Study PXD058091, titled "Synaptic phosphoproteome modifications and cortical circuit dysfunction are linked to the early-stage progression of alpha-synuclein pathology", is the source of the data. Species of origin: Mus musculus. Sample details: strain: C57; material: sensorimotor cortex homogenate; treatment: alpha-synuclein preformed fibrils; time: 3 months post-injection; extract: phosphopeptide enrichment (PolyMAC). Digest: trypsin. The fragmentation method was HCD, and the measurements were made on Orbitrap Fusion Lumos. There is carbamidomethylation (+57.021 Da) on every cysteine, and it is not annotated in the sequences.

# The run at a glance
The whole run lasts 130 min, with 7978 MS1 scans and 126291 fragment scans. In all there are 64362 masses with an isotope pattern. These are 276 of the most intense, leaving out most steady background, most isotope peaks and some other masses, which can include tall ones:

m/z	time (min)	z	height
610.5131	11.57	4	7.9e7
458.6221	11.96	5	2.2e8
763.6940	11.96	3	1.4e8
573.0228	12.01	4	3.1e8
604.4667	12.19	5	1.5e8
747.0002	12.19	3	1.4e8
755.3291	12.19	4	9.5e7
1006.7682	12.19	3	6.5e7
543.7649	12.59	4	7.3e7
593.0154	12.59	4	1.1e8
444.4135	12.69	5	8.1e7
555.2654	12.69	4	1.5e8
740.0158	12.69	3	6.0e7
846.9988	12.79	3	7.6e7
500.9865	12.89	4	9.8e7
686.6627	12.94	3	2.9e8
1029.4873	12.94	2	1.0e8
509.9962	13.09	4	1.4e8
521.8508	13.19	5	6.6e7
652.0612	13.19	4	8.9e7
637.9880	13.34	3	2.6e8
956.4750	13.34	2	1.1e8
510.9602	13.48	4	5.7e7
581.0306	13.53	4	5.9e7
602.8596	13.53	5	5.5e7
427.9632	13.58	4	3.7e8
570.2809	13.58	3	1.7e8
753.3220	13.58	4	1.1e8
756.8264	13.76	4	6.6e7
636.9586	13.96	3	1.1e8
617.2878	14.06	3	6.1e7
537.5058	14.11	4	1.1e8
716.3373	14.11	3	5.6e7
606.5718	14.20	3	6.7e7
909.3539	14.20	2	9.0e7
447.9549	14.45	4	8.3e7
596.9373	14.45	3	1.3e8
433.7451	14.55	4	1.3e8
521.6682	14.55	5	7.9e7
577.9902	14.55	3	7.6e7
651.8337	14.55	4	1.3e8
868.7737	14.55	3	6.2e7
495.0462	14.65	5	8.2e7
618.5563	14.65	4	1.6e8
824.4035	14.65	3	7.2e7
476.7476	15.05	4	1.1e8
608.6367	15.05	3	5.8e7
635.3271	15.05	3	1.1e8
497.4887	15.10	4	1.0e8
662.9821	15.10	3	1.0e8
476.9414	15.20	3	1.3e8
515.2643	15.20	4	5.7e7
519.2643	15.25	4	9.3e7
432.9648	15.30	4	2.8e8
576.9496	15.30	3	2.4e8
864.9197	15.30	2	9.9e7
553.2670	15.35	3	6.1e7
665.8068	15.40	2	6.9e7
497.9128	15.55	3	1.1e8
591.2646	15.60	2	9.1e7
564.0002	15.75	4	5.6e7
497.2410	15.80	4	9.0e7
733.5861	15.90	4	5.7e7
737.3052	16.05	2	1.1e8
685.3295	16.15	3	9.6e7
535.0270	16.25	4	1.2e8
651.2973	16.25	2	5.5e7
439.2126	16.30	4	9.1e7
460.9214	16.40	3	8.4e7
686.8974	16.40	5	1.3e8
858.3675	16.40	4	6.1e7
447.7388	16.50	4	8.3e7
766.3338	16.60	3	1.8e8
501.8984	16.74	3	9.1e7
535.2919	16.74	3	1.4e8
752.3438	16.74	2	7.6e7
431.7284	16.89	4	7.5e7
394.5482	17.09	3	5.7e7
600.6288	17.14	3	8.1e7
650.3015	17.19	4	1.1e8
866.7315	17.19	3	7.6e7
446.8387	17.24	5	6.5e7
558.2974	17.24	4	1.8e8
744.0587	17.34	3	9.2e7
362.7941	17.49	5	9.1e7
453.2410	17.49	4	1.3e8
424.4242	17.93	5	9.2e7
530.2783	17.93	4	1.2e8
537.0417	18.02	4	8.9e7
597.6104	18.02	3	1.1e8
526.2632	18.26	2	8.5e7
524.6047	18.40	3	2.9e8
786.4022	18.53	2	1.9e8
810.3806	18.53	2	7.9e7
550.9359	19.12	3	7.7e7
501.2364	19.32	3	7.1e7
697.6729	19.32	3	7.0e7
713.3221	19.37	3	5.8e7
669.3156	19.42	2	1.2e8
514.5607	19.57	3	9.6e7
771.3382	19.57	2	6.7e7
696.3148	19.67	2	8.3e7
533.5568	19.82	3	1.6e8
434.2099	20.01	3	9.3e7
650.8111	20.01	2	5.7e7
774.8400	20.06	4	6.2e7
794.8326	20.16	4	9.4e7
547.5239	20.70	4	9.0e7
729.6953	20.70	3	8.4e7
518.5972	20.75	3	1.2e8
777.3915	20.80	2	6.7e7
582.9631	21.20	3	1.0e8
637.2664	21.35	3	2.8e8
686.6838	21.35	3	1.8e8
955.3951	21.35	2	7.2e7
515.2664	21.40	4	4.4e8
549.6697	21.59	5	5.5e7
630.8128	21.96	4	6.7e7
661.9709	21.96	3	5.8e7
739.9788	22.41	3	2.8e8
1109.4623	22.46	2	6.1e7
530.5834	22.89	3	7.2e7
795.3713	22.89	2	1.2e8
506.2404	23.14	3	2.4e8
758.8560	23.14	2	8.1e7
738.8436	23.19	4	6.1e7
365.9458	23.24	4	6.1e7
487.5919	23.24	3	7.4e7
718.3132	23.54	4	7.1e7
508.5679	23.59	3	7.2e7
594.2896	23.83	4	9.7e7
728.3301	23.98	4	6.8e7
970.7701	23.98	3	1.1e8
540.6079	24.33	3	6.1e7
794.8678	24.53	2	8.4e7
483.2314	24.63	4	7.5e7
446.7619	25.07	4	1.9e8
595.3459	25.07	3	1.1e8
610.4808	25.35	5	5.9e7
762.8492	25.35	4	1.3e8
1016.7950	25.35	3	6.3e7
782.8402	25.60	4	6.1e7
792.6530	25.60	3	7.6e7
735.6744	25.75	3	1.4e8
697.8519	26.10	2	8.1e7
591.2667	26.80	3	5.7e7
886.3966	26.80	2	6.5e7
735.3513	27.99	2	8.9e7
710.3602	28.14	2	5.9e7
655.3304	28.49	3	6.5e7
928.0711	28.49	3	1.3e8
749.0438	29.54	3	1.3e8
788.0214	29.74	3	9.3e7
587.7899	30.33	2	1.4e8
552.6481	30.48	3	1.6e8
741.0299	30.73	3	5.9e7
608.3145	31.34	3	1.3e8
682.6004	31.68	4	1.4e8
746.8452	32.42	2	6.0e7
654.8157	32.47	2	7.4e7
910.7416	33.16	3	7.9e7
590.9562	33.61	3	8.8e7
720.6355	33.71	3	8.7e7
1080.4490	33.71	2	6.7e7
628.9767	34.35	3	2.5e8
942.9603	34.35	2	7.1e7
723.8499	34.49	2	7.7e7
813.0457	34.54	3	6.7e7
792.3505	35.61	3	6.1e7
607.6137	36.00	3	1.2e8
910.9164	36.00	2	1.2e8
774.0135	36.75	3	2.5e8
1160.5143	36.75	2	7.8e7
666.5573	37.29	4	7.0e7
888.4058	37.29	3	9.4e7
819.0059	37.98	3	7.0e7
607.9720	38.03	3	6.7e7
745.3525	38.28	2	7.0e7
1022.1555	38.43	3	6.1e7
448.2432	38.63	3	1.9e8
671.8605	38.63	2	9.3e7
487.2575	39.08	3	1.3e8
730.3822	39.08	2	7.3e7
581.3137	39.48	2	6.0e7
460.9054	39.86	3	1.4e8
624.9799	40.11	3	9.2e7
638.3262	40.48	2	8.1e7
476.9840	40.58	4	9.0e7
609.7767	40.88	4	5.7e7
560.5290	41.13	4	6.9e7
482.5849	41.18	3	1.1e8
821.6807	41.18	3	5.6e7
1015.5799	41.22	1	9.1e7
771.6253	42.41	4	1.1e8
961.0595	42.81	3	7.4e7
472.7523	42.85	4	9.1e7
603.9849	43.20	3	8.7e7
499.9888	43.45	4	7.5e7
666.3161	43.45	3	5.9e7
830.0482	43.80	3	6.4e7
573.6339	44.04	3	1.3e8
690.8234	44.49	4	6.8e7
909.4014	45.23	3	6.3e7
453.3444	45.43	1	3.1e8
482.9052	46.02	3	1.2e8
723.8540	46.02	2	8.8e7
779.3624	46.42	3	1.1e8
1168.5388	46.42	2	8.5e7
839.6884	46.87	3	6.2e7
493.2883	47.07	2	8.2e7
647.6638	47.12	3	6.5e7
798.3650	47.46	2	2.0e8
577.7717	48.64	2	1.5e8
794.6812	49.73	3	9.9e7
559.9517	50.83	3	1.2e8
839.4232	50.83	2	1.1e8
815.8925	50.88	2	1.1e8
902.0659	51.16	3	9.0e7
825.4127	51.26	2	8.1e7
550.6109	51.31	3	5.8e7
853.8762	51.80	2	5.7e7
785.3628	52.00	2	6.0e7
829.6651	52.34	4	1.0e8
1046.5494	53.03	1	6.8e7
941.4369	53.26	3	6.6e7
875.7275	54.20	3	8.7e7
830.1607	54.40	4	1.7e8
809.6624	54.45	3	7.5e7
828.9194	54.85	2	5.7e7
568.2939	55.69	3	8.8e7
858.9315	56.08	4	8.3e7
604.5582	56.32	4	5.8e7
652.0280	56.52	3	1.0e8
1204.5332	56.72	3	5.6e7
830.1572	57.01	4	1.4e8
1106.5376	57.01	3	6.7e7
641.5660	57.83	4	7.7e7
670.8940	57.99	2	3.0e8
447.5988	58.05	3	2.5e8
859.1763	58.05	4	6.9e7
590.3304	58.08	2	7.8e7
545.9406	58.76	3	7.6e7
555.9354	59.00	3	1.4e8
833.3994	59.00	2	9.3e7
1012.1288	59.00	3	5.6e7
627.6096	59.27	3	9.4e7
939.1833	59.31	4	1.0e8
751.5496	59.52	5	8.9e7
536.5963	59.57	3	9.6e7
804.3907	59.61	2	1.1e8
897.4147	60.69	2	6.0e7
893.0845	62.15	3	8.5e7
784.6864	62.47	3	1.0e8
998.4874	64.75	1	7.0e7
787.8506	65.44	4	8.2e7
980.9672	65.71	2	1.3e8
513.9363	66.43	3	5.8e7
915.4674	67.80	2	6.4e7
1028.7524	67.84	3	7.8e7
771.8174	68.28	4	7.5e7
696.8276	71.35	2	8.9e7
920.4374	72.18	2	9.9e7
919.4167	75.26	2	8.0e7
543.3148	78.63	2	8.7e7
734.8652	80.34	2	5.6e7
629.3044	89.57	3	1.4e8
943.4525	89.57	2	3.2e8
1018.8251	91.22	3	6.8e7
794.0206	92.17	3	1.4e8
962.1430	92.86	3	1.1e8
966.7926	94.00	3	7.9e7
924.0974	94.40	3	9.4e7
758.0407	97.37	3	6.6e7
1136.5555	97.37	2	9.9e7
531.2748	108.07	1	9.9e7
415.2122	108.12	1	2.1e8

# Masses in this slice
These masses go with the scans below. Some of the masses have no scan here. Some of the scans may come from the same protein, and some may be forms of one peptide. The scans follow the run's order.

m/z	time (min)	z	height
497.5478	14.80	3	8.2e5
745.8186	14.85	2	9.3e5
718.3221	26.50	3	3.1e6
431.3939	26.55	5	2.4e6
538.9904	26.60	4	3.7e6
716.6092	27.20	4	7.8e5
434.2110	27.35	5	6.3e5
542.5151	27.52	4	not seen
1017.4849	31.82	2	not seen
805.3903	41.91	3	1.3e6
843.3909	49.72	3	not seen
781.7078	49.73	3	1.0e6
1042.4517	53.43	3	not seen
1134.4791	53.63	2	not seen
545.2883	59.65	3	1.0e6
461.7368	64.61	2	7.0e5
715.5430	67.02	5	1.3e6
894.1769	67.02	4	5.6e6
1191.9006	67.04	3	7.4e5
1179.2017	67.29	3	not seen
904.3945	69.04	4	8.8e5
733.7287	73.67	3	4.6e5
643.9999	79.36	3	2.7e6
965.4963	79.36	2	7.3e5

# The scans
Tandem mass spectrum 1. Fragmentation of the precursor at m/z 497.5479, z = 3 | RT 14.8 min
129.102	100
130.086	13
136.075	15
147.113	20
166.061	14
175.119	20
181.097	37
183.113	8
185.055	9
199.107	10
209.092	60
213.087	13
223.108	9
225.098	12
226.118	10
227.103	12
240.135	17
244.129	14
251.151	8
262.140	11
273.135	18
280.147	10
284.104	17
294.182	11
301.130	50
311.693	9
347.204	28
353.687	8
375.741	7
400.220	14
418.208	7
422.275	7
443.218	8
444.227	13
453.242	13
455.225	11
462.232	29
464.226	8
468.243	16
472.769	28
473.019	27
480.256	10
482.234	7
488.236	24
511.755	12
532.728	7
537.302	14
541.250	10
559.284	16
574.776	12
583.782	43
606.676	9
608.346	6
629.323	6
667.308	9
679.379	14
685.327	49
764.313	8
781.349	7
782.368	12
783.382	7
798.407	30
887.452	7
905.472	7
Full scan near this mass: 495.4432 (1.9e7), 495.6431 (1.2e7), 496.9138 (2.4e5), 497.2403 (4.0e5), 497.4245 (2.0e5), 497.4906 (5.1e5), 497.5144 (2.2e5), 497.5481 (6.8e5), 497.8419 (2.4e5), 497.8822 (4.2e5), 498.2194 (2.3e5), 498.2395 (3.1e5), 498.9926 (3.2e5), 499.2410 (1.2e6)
Possible identities:
* EPGSSHLGS[Phospho]PDTAR - almost certain, 99%
Protein: Regulator of G-protein signaling 14 (Rgs14, P97492)
Annotated peaks:
- 175.119: y1
- 347.204: y3
- 462.232: y4
- 559.284: y5
- 280.147: y5^2
- 227.103: b2
- 223.108: y4-17^2
- 685.327: y7-98
- 798.407: y8-98
- 468.243: y9-98^2
- 511.755: y10-98^2
- 583.782: y12-98^2
- 209.092: b2-18
- 199.107: a2

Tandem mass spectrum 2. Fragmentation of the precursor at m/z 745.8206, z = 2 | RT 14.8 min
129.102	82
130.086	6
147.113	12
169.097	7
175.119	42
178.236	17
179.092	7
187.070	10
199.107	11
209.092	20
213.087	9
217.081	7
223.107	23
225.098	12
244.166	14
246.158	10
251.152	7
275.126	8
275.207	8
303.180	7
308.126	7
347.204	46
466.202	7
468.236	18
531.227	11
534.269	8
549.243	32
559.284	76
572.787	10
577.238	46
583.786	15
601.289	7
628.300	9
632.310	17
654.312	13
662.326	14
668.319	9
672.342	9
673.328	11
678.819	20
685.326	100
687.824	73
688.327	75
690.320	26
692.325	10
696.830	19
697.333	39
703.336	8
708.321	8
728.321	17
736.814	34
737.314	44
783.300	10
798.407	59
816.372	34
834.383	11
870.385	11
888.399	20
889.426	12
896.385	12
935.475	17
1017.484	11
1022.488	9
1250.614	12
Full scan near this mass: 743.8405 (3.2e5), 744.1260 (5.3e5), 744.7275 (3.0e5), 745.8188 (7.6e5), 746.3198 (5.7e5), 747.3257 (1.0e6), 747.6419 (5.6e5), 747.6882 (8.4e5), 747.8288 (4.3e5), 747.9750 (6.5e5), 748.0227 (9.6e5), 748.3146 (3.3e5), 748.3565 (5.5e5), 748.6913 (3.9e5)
Same neutral mass as scan 1, in a different charge state and at about the same time. Shared peaks include that scan's y1, y3 and y5.
Possible identities:
* EPGSSHLGS[Phospho]PDTAR - almost certain, 99%
Protein: Regulator of G-protein signaling 14 (Rgs14, P97492)
Annotated peaks:
- 175.119: y1
- 246.158: y2
- 347.204: y3
- 559.284: y5
- 783.300: y7
- 896.385: y8
- 708.321: b7
- 628.300: y6-98
- 685.326: y7-98
- 798.407: y8-98
- 935.475: y9-98
- 468.236: y9-98^2
- 1022.488: y10-98
- 583.786: y12-98^2
- 632.310: y13-98^2
- 209.092: b2-18
- 577.238: b6-18
- 690.320: b7-18
- 834.383: b9-98
- 199.107: a2
- 696.830: p-98^2
- 736.814: p-18^2
- 737.314: p-17^2
- 213.087: internal PD
- 217.081: internal DT
- 225.098: internal SH
- 251.152: internal HL
- 466.202: internal PGSSH

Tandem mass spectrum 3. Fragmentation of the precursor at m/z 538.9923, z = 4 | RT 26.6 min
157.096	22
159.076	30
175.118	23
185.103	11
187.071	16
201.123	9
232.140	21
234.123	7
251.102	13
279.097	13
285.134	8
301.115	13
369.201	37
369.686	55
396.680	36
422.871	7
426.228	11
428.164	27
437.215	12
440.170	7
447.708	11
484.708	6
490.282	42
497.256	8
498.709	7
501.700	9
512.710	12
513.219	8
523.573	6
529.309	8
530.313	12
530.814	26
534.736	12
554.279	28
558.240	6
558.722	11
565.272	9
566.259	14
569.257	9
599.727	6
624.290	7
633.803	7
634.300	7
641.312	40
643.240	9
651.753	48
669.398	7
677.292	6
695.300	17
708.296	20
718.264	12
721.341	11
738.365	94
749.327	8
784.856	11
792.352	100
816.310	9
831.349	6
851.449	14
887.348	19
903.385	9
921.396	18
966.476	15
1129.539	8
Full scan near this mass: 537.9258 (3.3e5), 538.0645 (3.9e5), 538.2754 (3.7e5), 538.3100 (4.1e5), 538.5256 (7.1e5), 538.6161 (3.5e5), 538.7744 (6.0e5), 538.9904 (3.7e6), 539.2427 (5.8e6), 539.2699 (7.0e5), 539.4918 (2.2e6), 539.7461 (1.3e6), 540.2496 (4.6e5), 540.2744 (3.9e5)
Possible identities:
* DANFHCAAHYDLPSGQHGR - almost certain, 99%
Protein: Basal cell adhesion molecule (Bcam, Q9R069)
Annotated peaks:
- 175.118: y1
- 232.140: y2
- 369.201: y3
- 185.103: y3^2
- 497.256: y4
- 554.279: y5
- 641.312: y6
- 738.365: y7
- 369.686: y7^2
- 851.449: y8
- 426.228: y8^2
- 966.476: y9
- 1129.539: y10
- 565.272: y10^2
- 633.803: y11^2
- 422.871: y11^3
- 784.856: y14^2
- 523.573: y14^3
- 569.257: y15^3
- 187.071: b2
- 301.115: b3
- 816.310: b7
- 887.348: b8
- 512.710: b9^2
- 651.753: b11^2
- 708.296: b12^2
- 624.290: y6-17
- 721.341: y7-17
- 643.240: b11-17^2
- 159.076: a2
- 534.736: p-17^4
- 251.102: internal YD-28
- 279.097: internal YD
- 285.134: internal FH
- 440.170: internal HCAA
- 634.300: y11^2 isotope
Likely co-fragmented peptide: GVEPEEFDR, charge 2, m/z 539.25; its peaks: b2 157.096, y3 437.215, y4 566.259, y5 695.300, y6 792.352, y7 921.396

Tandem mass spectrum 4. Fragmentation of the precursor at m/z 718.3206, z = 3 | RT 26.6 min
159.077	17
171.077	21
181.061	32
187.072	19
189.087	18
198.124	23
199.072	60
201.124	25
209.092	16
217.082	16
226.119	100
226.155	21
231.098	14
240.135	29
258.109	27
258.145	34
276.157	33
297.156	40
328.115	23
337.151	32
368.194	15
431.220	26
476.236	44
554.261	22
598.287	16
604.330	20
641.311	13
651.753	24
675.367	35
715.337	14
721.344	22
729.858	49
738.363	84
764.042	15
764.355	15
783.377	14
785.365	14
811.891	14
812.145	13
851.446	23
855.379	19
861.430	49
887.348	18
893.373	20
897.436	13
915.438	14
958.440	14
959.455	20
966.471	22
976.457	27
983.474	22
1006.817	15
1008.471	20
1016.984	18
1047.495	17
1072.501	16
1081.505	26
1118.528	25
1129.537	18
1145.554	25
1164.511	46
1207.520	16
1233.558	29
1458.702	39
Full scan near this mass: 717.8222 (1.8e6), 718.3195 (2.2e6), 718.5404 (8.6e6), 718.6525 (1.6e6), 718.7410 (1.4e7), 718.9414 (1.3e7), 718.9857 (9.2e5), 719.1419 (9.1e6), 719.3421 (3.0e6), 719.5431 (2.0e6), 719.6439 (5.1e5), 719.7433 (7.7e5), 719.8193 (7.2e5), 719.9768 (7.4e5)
The same neutral mass as scan 3, at another charge and at about the same time. Recurring here: that scan's b2, b8, b11^2, y6, y7, y8, y9 and y10.
Possible identities:
* DANFHCAAHYDLPSGQHGR - highly likely, 90%
Protein: Basal cell adhesion molecule (Bcam, Q9R069)
Annotated peaks:
- 641.311: y6
- 738.363: y7
- 851.446: y8
- 966.471: y9
- 1129.537: y10
- 187.072: b2
- 887.348: b8
- 651.753: b11^2
- 721.344: y7-17
- 159.077: a2

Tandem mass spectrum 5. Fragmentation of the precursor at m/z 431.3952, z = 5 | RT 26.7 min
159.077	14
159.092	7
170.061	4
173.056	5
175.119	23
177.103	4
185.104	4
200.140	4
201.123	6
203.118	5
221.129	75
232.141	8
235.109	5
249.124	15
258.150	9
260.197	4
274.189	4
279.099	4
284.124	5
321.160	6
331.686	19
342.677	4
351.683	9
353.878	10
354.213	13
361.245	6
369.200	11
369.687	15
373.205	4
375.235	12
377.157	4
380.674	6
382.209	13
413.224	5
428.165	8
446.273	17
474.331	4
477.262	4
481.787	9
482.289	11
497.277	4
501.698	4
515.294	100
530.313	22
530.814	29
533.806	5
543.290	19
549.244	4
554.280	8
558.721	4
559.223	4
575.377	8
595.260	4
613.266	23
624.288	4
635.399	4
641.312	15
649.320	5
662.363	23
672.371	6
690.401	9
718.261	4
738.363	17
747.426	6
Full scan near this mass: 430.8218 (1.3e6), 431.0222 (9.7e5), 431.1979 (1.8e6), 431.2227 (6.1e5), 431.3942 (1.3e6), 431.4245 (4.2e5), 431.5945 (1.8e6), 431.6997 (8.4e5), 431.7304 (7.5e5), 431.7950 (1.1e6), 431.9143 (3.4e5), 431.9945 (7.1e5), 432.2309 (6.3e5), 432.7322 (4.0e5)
Same neutral mass as scan 3, at another charge and at about the same time. Recurring here: scan 3's y1, y2, y3, y3^2, y5, y6, y7 and y7^2.
Possible identities:
* DANFHCAAHYDLPSGQHGR - highly likely, 90%
Protein: Basal cell adhesion molecule (Bcam, Q9R069)
Annotated peaks:
- 175.119: y1
- 232.141: y2
- 369.200: y3
- 185.104: y3^2
- 554.280: y5
- 641.312: y6
- 321.160: y6^2
- 738.363: y7
- 369.687: y7^2
- 624.288: y6-17
- 159.077: a2

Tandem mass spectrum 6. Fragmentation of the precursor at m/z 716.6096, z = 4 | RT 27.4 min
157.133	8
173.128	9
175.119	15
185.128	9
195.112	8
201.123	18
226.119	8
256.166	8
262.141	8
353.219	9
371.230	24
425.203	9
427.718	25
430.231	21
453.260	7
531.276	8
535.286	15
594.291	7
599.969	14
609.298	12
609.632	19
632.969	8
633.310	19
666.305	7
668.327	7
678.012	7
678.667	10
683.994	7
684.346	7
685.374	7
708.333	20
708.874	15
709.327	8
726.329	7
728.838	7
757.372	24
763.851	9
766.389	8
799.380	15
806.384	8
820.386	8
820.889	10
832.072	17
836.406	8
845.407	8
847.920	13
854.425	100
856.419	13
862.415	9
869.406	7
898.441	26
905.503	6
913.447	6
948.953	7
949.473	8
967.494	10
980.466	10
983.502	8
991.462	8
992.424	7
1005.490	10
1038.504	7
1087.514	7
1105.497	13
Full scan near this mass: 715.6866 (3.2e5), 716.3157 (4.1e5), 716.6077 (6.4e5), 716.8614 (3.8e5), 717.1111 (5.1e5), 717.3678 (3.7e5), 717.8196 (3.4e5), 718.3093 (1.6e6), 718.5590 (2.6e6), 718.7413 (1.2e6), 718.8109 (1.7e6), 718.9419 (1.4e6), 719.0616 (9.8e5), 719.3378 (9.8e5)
Possible identities:
* KLEPPPKDPEQEDQGHALPPETPADK - highly likely, 90%
Protein: Calmin (Clmn, Q8C5W0)
Annotated peaks:
- 262.141: y2
- 430.231: y4
- 531.276: y5
- 757.372: y7
- 854.425: y8
- 427.718: y8^2
- 967.494: y9
- 799.380: y22^3
- 371.230: b3
- 905.503: b8
- 453.260: b8^2
- 913.447: b16^2
- 609.298: b16^3
- 948.953: b17^2
- 632.969: b17^3
- 1005.490: b18^2
- 836.406: y8-18
- 353.219: b3-18
- 425.203: internal PPET
- 535.286: internal PPPKD
- 609.632: b16^3 isotope

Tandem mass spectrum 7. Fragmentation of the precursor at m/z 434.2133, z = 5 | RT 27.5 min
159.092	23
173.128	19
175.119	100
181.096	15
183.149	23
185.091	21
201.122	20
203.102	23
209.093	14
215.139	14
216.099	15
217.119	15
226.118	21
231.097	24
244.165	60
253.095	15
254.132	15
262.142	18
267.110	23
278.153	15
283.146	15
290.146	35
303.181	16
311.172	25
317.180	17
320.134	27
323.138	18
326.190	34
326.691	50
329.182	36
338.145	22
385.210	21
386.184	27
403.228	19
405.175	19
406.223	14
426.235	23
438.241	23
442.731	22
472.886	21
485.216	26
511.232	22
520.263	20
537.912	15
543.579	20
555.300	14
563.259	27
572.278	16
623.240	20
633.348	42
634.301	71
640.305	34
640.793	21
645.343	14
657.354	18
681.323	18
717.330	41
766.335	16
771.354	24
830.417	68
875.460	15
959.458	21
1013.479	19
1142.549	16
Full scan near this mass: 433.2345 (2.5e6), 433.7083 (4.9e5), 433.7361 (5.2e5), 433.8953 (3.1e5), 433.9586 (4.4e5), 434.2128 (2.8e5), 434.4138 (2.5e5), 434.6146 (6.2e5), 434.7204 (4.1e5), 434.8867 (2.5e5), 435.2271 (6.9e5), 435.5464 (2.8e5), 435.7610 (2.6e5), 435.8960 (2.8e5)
Possible identities:
* LSQPLPDHHEELHAEQMR - almost certain, 99%
Protein: Nesprin-1 (Syne1, Q6ZWR6)
Annotated peaks:
- 175.119: y1
- 563.259: y4
- 634.301: y5
- 771.354: y6
- 386.184: y6^2
- 442.731: y7^2
- 1013.479: y8
- 1142.549: y9
- 640.305: y10^2
- 472.886: y11^3
- 766.335: y12^2
- 511.232: y12^3
- 543.579: y13^3
- 201.122: b2
- 329.182: b3
- 426.235: b4
- 311.172: b3-18
- 173.128: a2
- 320.134: internal HAE-18
- 338.145: internal HAE

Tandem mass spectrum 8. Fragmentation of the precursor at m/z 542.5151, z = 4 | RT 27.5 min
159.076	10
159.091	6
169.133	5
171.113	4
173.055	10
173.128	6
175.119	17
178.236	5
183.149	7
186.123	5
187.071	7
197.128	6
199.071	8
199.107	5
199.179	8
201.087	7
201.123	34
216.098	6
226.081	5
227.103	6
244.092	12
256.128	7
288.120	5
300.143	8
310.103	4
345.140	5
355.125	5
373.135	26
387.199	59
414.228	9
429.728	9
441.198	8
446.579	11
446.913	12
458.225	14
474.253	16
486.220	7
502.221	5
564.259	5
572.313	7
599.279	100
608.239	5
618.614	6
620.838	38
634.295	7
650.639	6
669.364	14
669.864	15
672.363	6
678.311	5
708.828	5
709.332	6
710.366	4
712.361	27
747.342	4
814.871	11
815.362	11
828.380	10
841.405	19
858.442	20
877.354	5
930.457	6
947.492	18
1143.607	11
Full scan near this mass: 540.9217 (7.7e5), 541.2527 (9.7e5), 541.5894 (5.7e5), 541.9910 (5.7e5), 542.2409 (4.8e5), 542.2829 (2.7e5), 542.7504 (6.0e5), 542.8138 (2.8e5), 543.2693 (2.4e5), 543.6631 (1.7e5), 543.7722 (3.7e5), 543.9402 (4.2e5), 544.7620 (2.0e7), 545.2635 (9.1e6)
Same neutral mass as scan 7, in a different charge state and at about the same time. Recurring here: scan 7's b2, y1 and y5.
Possible identities:
* LSQPLPDHHEELHAEQMR - highly likely, 90%
Protein: Nesprin-1 (Syne1, Q6ZWR6)
Annotated peaks:
- 175.119: y1
- 634.295: y5
- 708.828: y11^2
- 814.871: y13^2
- 201.123: b2
- 173.128: a2
- 709.332: y11^2 isotope
Likely co-fragmented peptide: DGAELPDPDR, charge 2, m/z 542.75; its peaks: b2 173.055, b3 244.092, b4 373.135, y3 387.199, b5 486.220, y4 502.221, y5 599.279, y6 712.361, y7 841.405

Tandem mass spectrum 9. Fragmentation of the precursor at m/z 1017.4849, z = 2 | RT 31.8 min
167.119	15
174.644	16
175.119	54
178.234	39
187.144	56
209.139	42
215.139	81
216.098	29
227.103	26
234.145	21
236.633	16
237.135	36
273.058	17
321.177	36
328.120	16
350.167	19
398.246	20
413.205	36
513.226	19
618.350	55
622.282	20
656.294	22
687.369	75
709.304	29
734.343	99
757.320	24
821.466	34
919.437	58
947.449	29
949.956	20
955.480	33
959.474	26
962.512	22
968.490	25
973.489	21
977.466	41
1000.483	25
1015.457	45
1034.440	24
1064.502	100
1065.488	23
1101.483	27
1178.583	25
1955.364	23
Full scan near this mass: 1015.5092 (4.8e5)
Possible identities:
* TLLSETSSQSSKS[Phospho]PSLSSK - highly likely, 85%
* something unlisted - less likely, 15%
Protein: Ubiquitin carboxyl-terminal hydrolase 24 (Usp24, B1AY13)
Annotated peaks:
- 234.145: y2
- 321.177: y3
- 618.350: y6
- 1000.483: y9
- 215.139: b2
- 947.449: b9
- 687.369: y7-98
- 187.144: a2
- 968.490: p-98^2

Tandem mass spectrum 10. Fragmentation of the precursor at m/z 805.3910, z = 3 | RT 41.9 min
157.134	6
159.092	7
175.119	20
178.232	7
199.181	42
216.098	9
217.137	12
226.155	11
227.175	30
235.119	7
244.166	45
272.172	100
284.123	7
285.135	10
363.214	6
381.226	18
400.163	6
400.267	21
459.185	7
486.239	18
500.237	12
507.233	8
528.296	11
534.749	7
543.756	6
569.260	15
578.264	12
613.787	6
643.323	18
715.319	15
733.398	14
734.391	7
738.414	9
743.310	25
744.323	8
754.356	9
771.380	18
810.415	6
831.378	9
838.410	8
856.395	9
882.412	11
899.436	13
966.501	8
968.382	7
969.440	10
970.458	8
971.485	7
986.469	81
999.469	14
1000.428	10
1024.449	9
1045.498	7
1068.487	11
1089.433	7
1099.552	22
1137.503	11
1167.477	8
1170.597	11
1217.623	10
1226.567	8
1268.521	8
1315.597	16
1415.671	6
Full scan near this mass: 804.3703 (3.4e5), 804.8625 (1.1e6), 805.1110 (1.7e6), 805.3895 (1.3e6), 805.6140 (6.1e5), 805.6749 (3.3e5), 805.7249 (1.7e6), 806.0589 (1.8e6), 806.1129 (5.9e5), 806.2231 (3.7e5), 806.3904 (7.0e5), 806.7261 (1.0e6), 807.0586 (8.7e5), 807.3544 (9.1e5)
Possible identities:
* IIVNSHS[Phospho]PASSAAISQQDFHPK - more likely than not, 75%
* IIVNS[Phospho]HSPASSAAISQQDFHPK - less likely, 20%
These differ only in where the modification sits.
Protein: Ubiquitin carboxyl-terminal hydrolase 24 (Usp24, B1AY13)
Annotated peaks, assuming the first:
- 244.166: y2
- 381.226: y3
- 528.296: y4
- 643.323: y5
- 771.380: y6
- 899.436: y7
- 986.469: y8
- 1099.552: y9
- 1170.597: y10
- 227.175: b2
- 831.378: b7
- 999.469: b9
- 500.237: b9^2
- 543.756: b10^2
- 1315.597: b13
- 226.155: y2-18
- 363.214: y3-18
- 754.356: y6-17
- 882.412: y7-17
- 969.440: y8-17
- 1045.498: y20-98^2
- 733.398: b7-98
- 1068.487: b10-18
- 534.749: b10-18^2
- 578.264: b11-18^2
- 1226.567: b12-18
- 613.787: b12-18^2
- 1217.623: b13-98
- 199.181: a2
- 216.098: internal SQ
- 235.119: internal HP
- 285.135: internal FH
- 400.163: internal DFH
- 459.185: internal SQQD

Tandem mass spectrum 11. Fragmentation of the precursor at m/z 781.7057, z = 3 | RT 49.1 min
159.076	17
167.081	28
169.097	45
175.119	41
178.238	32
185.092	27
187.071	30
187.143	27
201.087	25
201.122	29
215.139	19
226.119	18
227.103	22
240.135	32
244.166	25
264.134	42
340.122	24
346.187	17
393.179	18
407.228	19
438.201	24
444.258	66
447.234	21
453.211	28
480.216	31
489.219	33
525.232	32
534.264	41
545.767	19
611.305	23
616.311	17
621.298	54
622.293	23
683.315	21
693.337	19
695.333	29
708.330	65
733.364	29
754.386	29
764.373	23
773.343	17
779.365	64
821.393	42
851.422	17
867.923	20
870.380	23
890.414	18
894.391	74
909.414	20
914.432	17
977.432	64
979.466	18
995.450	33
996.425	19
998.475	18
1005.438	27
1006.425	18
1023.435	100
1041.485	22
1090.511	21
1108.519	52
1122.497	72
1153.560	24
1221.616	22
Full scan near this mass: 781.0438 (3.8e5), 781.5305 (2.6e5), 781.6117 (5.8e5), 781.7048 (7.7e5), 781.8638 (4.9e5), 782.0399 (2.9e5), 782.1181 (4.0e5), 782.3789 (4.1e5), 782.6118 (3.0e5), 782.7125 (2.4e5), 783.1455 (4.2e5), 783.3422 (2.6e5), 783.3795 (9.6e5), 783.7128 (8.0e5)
Possible identities:
* DSHLPPSSSSLLVEDASSSTGNR - almost certain, 99%
Protein: Regulator of G-protein signaling 14 (Rgs14, P97492)
Annotated peaks:
- 175.119: y1
- 346.187: y3
- 447.234: y4
- 534.264: y5
- 621.298: y6
- 708.330: y7
- 779.365: y8
- 894.391: y9
- 1023.435: y10
- 1122.497: y11
- 340.122: b3
- 453.211: b4
- 821.393: b8
- 995.450: b10
- 1108.519: b11
- 1221.616: b12
- 611.305: b12^2
- 1005.438: y10-18
- 1006.425: y10-17
- 890.414: b9-18
- 977.432: b10-18
- 489.219: b10-18^2
- 1090.511: b11-18
- 545.767: b11-18^2
- 159.076: internal AS
- 167.081: internal PS-18
- 185.092: internal PS
- 187.071: internal DA
- 201.122: internal SL

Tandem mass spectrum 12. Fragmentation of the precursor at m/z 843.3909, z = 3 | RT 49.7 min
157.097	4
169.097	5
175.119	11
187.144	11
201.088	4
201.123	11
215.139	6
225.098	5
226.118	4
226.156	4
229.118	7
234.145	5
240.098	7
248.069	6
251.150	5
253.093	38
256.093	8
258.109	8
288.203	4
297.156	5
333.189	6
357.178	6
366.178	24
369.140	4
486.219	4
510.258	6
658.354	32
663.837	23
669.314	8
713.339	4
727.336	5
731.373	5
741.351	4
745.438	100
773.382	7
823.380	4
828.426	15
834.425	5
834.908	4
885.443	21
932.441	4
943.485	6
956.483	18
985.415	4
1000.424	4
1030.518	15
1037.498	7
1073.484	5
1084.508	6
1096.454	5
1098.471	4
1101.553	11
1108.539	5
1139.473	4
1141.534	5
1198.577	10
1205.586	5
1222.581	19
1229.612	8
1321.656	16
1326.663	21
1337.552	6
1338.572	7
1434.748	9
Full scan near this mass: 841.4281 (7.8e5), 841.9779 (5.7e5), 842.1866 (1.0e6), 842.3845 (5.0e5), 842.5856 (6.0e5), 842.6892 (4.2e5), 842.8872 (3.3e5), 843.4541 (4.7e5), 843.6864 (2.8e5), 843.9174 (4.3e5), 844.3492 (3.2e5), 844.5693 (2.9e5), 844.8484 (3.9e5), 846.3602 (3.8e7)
Possible identities:
* DLQEQMEQAQQGGQAGPGQEELR as its M+1 isotope - highly likely, 95%
Protein: Nesprin-1 (Syne1, Q6ZWR6)
Annotated peaks:
- 175.119: y1
- 288.203: y2
- 731.373: y6
- 828.426: y7
- 885.443: y8
- 956.483: y9
- 1198.577: y12
- 229.118: b2
- 357.178: b3
- 486.219: b4
- 201.123: a2
- 226.118: internal AGP

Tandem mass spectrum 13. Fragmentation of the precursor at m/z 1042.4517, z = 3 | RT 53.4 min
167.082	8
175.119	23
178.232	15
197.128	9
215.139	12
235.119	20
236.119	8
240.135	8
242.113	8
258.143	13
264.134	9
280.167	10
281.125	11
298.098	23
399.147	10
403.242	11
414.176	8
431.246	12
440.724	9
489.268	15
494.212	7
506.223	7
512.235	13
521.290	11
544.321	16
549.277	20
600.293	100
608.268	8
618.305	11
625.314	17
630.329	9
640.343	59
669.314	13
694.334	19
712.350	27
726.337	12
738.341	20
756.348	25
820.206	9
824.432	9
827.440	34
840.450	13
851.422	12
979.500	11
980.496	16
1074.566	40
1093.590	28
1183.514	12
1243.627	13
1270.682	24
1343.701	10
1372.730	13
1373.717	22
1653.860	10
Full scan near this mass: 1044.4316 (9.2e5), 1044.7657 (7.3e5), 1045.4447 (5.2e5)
Possible identities:
* CHTLLSPVTEESGEEGTNSEISS[Phospho]PPACR as its M+1 isotope - highly likely, 85%
* something unlisted - less likely, 15%
Protein: Nesprin-1 (Syne1, Q6ZWR6)
Annotated peaks:
- 175.119: y1
- 600.293: y5
- 298.098: b2
- 399.147: b3
- 512.235: b4
- 625.314: b5
- 712.350: b6
- 669.314: y6-98
- 756.348: y7-98
- 494.212: b4-18
- 694.334: b6-18

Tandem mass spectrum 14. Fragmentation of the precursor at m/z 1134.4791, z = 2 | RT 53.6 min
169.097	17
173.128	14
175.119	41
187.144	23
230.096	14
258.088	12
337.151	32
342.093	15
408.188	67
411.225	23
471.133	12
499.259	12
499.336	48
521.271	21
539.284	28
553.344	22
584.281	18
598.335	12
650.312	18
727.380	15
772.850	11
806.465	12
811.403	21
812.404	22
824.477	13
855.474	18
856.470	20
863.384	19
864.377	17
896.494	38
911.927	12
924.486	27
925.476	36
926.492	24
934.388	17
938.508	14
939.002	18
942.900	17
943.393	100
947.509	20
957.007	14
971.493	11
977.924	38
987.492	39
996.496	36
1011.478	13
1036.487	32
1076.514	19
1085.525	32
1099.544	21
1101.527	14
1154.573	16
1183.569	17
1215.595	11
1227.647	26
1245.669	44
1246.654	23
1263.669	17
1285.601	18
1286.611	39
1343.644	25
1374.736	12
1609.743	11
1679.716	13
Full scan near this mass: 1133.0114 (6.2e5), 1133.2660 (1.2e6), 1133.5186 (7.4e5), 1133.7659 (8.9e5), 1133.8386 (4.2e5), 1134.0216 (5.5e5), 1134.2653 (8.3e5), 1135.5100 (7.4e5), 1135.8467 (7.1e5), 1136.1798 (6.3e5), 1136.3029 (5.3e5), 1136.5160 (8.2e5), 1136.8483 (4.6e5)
Possible identities:
* T[Phospho]LPSEDEEGEEDKEFYLR as its M+2 isotope - more likely than not, 75%
* TLPS[Phospho]EDEEGEEDKEFYLR as its M+2 isotope - less likely, 15%
These differ only in where the modification sits.
Protein: Nesprin-1 (Syne1, Q6ZWR6)
Annotated peaks, assuming the first:
- 175.119: y1
- 598.335: y4
- 727.380: y5
- 855.474: y6
- 1099.544: y8
- 1285.601: y10
- 977.924: y16-17^2
- 856.470: y6 isotope
- 1286.611: y10 isotope

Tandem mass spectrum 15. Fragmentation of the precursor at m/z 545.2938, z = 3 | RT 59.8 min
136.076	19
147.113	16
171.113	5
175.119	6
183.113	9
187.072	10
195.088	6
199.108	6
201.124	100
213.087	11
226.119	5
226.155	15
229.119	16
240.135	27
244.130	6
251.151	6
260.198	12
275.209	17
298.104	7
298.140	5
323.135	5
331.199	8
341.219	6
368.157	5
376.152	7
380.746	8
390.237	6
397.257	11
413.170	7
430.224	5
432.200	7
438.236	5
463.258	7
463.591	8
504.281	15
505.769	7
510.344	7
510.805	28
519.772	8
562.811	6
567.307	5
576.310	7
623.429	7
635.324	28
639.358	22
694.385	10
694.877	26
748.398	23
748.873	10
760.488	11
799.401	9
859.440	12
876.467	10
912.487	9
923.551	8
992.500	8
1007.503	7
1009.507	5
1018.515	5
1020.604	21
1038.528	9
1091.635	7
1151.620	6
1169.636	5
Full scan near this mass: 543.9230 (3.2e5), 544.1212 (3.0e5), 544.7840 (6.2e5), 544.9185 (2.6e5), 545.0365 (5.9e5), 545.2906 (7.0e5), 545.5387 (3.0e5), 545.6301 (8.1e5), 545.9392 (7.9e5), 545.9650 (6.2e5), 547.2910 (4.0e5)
Possible identities:
* DLQGEAPYHLLHLK - almost certain, 99%
Protein: Nesprin-1 (Syne1, Q6ZWR6)
Annotated peaks:
- 147.113: y1
- 260.198: y2
- 397.257: y3
- 510.344: y4
- 623.429: y5
- 760.488: y6
- 380.746: y6^2
- 923.551: y7
- 1020.604: y8
- 510.805: y8^2
- 1091.635: y9
- 639.358: y11^2
- 229.119: b2
- 694.385: y12-18^2
- 694.877: y12-17^2
- 201.124: a2
- 187.072: internal GE
- 251.151: internal HL
- 298.140: internal EAP
- 136.076: immonium Y
Likely co-fragmented peptide: EKPKPTPDYLMQLMNDKK, charge 4, m/z 544.78; its peaks: y2 275.209, y3 390.237, y4 504.281, y5 635.324, y7 876.467, y8 1007.503

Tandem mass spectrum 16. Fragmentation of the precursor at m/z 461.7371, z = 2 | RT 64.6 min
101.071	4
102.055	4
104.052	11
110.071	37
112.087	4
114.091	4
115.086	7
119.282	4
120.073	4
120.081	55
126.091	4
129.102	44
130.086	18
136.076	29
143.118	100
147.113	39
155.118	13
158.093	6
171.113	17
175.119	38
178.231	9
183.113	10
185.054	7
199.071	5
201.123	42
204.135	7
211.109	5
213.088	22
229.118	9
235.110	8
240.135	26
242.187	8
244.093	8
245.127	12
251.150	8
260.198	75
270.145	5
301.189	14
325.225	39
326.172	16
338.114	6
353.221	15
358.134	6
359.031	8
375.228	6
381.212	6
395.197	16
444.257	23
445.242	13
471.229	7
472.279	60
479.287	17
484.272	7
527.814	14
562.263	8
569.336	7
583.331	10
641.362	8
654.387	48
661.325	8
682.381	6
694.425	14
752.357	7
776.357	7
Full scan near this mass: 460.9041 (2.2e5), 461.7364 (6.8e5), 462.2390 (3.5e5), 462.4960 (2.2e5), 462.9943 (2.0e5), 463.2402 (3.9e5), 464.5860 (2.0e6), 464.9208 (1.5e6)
Possible identities:
* GLS[Phospho]LPDIK - highly likely, 90%
Protein: Regulator of G-protein signaling 14 (Rgs14, P97492)
Annotated peaks:
- 147.113: y1
- 260.198: y2
- 375.228: y3
- 472.279: y4
- 752.357: y6
- 171.113: b2
- 338.114: b3
- 776.357: b7
- 129.102: y1-18
- 130.086: y1-17
- 242.187: y2-18
- 654.387: y6-98
- 240.135: b3-98
- 353.221: b4-98
- 143.118: a2
- 326.172: internal LPD

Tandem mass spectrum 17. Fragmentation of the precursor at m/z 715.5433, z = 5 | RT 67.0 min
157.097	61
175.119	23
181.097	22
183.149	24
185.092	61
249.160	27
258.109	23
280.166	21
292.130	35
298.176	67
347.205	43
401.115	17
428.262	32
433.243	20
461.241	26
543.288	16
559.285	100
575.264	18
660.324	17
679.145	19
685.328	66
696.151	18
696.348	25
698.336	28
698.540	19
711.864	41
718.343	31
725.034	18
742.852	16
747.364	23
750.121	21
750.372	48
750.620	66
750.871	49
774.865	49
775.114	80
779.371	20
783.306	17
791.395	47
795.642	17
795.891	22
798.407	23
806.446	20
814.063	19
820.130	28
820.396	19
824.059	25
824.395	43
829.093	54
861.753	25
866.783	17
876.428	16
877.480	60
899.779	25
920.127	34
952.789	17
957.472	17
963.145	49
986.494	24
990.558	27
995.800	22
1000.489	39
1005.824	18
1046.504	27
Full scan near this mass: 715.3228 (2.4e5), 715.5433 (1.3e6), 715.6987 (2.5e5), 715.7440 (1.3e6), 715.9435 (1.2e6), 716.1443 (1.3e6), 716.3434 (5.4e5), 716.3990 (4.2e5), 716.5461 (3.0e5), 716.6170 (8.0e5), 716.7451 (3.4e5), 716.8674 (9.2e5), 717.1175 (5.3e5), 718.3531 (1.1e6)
Relative to scan 2, the neutral mass is about 2083.05 Da heavier. Shared peaks include scan 2's y1, y3, y5 and y7.
Possible identities:
* SPLYQECLLAEAEGRPLREPGSSHLGS[Phospho]PDTAR - highly likely, 90%
Protein: Regulator of G-protein signaling 14 (Rgs14, P97492)
Annotated peaks:
- 175.119: y1
- 347.205: y3
- 559.285: y5
- 783.306: y7
- 824.059: y23^3
- 861.753: y24^3
- 952.789: y26^3
- 995.800: y27^3
- 185.092: b2
- 298.176: b3
- 461.241: b4
- 718.343: b6
- 685.328: y7-98
- 798.407: y8-98
- 280.166: b3-18
- 157.097: a2
- 433.243: a4
- 258.109: internal AEG
- 824.395: y23^3 isotope

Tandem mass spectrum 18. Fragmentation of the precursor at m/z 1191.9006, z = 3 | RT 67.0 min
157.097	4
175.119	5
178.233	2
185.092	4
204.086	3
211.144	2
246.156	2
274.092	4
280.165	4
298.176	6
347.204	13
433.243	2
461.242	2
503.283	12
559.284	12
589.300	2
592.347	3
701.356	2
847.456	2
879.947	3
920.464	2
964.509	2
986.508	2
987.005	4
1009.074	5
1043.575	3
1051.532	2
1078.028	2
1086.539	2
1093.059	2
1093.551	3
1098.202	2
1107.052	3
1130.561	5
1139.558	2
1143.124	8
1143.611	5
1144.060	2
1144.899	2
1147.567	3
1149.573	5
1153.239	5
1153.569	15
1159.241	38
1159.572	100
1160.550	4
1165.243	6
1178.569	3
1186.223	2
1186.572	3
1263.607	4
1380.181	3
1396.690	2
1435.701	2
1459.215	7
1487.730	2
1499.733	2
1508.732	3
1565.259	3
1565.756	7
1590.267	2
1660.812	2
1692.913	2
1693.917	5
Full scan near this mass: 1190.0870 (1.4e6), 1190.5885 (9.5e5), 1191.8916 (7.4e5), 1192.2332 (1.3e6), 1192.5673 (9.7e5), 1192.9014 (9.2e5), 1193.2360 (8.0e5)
The same neutral mass as scan 17, in a different charge state and at about the same time. The peaks in common include that scan's b2, b3, b4, y1, y3 and y5.
Possible identities:
* SPLYQECLLAEAEGRPLREPGSSHLGS[Phospho]PDTAR - more likely than not, 80%
* SPLYQECLLAEAEGRPLREPGSS[Phospho]HLGSPDTAR - less likely, 5%
* something unlisted - less likely, 15%
These differ only in where the modification sits.
Protein: Regulator of G-protein signaling 14 (Rgs14, P97492)
Annotated peaks, assuming the first:
- 175.119: y1
- 246.156: y2
- 347.204: y3
- 559.284: y5
- 185.092: b2
- 298.176: b3
- 461.242: b4
- 589.300: b5
- 1107.052: b19^2
- 1263.607: y13-98
- 879.947: y17-98^2
- 986.508: y19-98^2
- 280.165: b3-18
- 1086.539: b9-18
- 1459.215: b27-98^2
- 1565.259: b29-98^2
- 157.097: a2
- 433.243: a4
- 1159.241: p-98^3
- 1186.223: p-17^3
- 987.005: y19-98^2 isotope
- 1159.572: p-98^3 isotope
- 1565.756: b29-98^2 isotope

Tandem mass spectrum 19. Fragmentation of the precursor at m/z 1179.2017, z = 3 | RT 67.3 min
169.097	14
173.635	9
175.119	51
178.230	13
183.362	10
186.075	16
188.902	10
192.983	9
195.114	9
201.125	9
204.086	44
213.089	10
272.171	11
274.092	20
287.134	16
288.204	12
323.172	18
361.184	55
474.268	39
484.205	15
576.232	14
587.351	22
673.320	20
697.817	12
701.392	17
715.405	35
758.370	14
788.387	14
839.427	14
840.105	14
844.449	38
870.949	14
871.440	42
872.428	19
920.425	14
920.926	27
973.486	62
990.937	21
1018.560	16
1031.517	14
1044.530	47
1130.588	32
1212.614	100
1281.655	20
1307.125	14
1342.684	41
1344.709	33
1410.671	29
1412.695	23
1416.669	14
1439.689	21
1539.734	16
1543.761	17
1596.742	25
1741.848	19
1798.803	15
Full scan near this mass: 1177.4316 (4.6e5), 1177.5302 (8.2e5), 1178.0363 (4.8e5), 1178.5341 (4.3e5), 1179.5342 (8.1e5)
Possible identities:
* VDGPDVALKDSDQVAQSDGEES[Phospho]PAAEEQLLGER as its M+1 isotope - almost certain, 98%
Protein: Protein transport protein Sec31A (Sec31a, Q3UPL0)
Annotated peaks:
- 175.119: y1
- 361.184: y3
- 474.268: y4
- 587.351: y5
- 715.405: y6
- 844.449: y7
- 973.486: y8
- 1044.530: y9
- 1212.614: y11
- 484.205: b5
- 1439.689: b14
- 920.926: b18^2
- 287.134: y2-17
- 1281.655: y12-98
- 1410.671: y13-98
- 1539.734: y14-98
- 1596.742: y15-98
- 1798.803: y17-98
- 169.097: internal PA

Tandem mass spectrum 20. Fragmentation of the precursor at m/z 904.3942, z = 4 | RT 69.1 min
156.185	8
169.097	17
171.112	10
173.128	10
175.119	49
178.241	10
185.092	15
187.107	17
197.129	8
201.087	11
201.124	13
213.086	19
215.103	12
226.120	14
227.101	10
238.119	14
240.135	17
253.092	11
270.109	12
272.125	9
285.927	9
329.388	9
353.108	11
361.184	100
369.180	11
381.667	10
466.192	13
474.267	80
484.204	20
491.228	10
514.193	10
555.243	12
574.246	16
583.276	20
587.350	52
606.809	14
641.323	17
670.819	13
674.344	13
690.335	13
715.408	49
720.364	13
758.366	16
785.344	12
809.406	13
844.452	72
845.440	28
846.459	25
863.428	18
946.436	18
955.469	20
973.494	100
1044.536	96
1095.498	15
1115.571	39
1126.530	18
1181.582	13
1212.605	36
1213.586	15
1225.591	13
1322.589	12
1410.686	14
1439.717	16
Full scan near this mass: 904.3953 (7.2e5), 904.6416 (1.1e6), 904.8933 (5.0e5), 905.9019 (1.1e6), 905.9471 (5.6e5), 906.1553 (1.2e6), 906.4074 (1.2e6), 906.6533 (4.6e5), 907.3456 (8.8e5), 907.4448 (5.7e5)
Possible identities:
* VDGPDVALKDSDQVAQS[Phospho]DGEES[Phospho]PAAEEQLLGER - highly likely, 95%
Protein: Protein transport protein Sec31A (Sec31a, Q3UPL0)
Annotated peaks:
- 175.119: y1
- 361.184: y3
- 474.267: y4
- 587.350: y5
- 715.408: y6
- 844.452: y7
- 973.494: y8
- 1044.536: y9
- 1115.571: y10
- 606.809: y11^2
- 215.103: b2
- 272.125: b3
- 369.180: b4
- 484.204: b5
- 583.276: b6
- 670.819: b13^2
- 1439.717: b14
- 641.323: y12-98^2
- 1410.686: y13-98
- 466.192: b5-18
- 187.107: a2
- 169.097: internal PA
- 171.112: internal VA
- 185.092: internal PD-28
- 201.087: internal AE
- 213.086: internal PD
- 240.135: internal PAA
- 270.109: internal DGP

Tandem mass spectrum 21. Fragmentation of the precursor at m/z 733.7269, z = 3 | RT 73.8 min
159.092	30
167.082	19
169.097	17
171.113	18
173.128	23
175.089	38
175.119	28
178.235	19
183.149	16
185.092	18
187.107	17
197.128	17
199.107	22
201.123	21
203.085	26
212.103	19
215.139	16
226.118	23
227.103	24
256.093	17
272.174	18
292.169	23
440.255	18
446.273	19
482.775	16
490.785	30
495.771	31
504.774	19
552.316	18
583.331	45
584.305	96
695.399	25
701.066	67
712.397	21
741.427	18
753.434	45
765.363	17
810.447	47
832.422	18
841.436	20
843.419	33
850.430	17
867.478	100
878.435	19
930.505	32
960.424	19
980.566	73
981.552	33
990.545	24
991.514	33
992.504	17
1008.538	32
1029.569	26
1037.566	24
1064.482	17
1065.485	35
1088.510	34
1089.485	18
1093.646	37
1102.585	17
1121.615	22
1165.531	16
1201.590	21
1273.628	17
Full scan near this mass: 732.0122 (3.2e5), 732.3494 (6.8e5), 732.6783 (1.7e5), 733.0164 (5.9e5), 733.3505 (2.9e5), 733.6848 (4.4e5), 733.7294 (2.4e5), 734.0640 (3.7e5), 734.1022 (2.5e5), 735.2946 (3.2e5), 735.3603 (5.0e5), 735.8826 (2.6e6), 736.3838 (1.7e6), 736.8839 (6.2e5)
Possible identities:
* LREQTLS[Phospho]PTIINGLHSIAR - almost certain, 98%
Protein: Protein transport protein Sec31A (Sec31a, Q3UPL0)
Annotated peaks:
- 175.119: y1
- 446.273: y4
- 583.331: y5
- 292.169: y5^2
- 753.434: y7
- 867.478: y8
- 980.566: y9
- 490.785: y9^2
- 1093.646: y10
- 741.427: b6
- 810.447: b7-98
- 1008.538: b9-98
- 1088.510: b9-18
- 504.774: b9-98^2
- 1201.590: b10-18
- 701.066: p-98^3

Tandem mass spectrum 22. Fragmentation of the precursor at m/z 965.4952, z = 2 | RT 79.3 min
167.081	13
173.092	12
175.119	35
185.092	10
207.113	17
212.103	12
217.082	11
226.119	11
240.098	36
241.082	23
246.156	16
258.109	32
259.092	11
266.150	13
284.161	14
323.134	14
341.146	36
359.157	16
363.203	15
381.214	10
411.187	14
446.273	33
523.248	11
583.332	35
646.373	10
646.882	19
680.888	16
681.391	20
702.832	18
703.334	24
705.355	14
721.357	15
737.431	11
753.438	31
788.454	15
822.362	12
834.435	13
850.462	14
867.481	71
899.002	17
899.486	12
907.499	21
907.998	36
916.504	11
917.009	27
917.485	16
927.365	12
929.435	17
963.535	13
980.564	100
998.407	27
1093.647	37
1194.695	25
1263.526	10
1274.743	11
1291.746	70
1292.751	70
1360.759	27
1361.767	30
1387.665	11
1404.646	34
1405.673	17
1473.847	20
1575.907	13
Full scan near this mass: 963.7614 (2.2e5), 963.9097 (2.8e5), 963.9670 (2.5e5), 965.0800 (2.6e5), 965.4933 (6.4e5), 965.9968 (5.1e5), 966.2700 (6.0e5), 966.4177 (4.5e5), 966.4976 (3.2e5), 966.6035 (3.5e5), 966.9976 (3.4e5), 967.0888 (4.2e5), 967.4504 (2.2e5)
Compared with scan 21, the neutral mass is about 269.18 Da lighter. Recurring here: that scan's y1, y4, y5, y7, y8, y9 and y10.
Possible identities:
* EQTLS[Phospho]PTIINGLHSIAR - almost certain, 99%
Protein: Protein transport protein Sec31A (Sec31a, Q3UPL0)
Annotated peaks:
- 175.119: y1
- 246.156: y2
- 446.273: y4
- 583.332: y5
- 753.438: y7
- 867.481: y8
- 980.564: y9
- 1093.647: y10
- 1194.695: y11
- 1291.746: y12
- 646.373: y12^2
- 258.109: b2
- 359.157: b3
- 963.535: y9-17
- 1360.759: y13-98
- 680.888: y13-98^2
- 721.357: y13-17^2
- 1473.847: y14-98
- 737.431: y14-98^2
- 240.098: b2-18
- 241.082: b2-17
- 341.146: b3-18
- 916.504: p-98^2
- 681.391: y13-98^2 isotope
- 1292.751: y12 isotope
- 1361.767: y13-98 isotope

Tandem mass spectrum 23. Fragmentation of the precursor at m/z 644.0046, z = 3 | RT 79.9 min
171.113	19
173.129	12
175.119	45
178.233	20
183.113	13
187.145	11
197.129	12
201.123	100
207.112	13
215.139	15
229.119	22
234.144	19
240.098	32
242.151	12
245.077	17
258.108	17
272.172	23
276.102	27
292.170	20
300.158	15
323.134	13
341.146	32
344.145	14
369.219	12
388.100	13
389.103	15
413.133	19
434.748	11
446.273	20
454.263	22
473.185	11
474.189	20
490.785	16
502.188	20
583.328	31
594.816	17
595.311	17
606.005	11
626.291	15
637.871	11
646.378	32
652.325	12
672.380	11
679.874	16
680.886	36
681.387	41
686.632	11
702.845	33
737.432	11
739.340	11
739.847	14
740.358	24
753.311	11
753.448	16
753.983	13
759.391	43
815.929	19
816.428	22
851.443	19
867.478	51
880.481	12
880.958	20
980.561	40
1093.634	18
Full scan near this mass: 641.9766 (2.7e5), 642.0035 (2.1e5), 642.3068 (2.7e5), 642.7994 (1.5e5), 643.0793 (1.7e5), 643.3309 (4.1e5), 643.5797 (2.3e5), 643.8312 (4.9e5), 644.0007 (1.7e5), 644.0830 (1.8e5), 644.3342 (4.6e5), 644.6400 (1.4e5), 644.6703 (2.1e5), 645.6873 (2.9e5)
The same neutral mass as scan 22, at another charge. Recurring here: scan 22's b2, y1, y4, y5, y8, y9, y10 and y12^2.
Possible identities:
* EQTLS[Phospho]PTIINGLHSIAR - highly likely, 90%
Protein: Protein transport protein Sec31A (Sec31a, Q3UPL0)
Annotated peaks:
- 175.119: y1
- 446.273: y4
- 583.328: y5
- 292.170: y5^2
- 867.478: y8
- 980.561: y9
- 490.785: y9^2
- 1093.634: y10
- 646.378: y12^2
- 258.108: b2
- 637.871: y12-17^2
- 680.886: y13-98^2
- 737.432: y14-98^2
- 240.098: b2-18
- 341.146: b3-18
- 681.387: y13-98^2 isotope

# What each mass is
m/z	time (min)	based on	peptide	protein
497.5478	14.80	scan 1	EPGSSHLGS[Phospho]PDTAR	Rgs14
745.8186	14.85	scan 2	EPGSSHLGS[Phospho]PDTAR	Rgs14
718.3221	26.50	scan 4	DANFHCAAHYDLPSGQHGR	Bcam
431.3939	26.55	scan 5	DANFHCAAHYDLPSGQHGR	Bcam
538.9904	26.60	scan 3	DANFHCAAHYDLPSGQHGR	Bcam
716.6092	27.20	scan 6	KLEPPPKDPEQEDQGHALPPETPADK	Clmn
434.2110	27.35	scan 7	LSQPLPDHHEELHAEQMR	Syne1
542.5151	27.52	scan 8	LSQPLPDHHEELHAEQMR	Syne1
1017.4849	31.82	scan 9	TLLSETSSQSSKS[Phospho]PSLSSK	Usp24
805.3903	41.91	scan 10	IIVNSHS[Phospho]PASSAAISQQDFHPK (site uncertain)	Usp24
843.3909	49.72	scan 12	DLQEQMEQAQQGGQAGPGQEELR as its M+1 isotope	Syne1
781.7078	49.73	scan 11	DSHLPPSSSSLLVEDASSSTGNR	Rgs14
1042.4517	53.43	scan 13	CHTLLSPVTEESGEEGTNSEISS[Phospho]PPACR as its M+1 isotope	Syne1
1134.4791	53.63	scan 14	T[Phospho]LPSEDEEGEEDKEFYLR as its M+2 isotope (site uncertain)	Syne1
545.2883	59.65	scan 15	DLQGEAPYHLLHLK	Syne1
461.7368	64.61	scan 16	GLS[Phospho]LPDIK	Rgs14
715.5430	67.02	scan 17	SPLYQECLLAEAEGRPLREPGSSHLGS[Phospho]PDTAR	Rgs14
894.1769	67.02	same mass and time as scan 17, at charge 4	SPLYQECLLAEAEGRPLREPGSSHLGS[Phospho]PDTAR	Rgs14
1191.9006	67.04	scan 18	SPLYQECLLAEAEGRPLREPGSSHLGS[Phospho]PDTAR (site uncertain)	Rgs14
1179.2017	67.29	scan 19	VDGPDVALKDSDQVAQSDGEES[Phospho]PAAEEQLLGER as its M+1 isotope	Sec31a
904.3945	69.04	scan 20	VDGPDVALKDSDQVAQS[Phospho]DGEES[Phospho]PAAEEQLLGER	Sec31a
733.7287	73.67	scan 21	LREQTLS[Phospho]PTIINGLHSIAR	Sec31a
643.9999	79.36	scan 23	EQTLS[Phospho]PTIINGLHSIAR	Sec31a
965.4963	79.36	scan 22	EQTLS[Phospho]PTIINGLHSIAR	Sec31a

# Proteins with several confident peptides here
- Scans 1, 2, 11, 16, 17 and 18: 4 peptides of Regulator of G-protein signaling 14 (Rgs14, P97492). These scans cover residues 177-208, 337-344 and 473-495 of its 547 residues.
- Scans 7, 8, 12, 13, 14 and 15: 5 peptides of Nesprin-1 (Syne1, Q6ZWR6). These scans cover residues 1010-1023, 1291-1313, 5862-5889, 7699-7716 and 8305-8322 of its 8799 residues.
- Scans 9 and 10: 2 peptides of Ubiquitin carboxyl-terminal hydrolase 24 (Usp24, B1AY13). These scans cover residues 1126-1144 and 1603-1624 of its 2617 residues.
- Scans 19, 20, 21, 22 and 23: 3 peptides of Protein transport protein Sec31A (Sec31a, Q3UPL0). These scans cover residues 510-542 and 1167-1185 of its 1230 residues.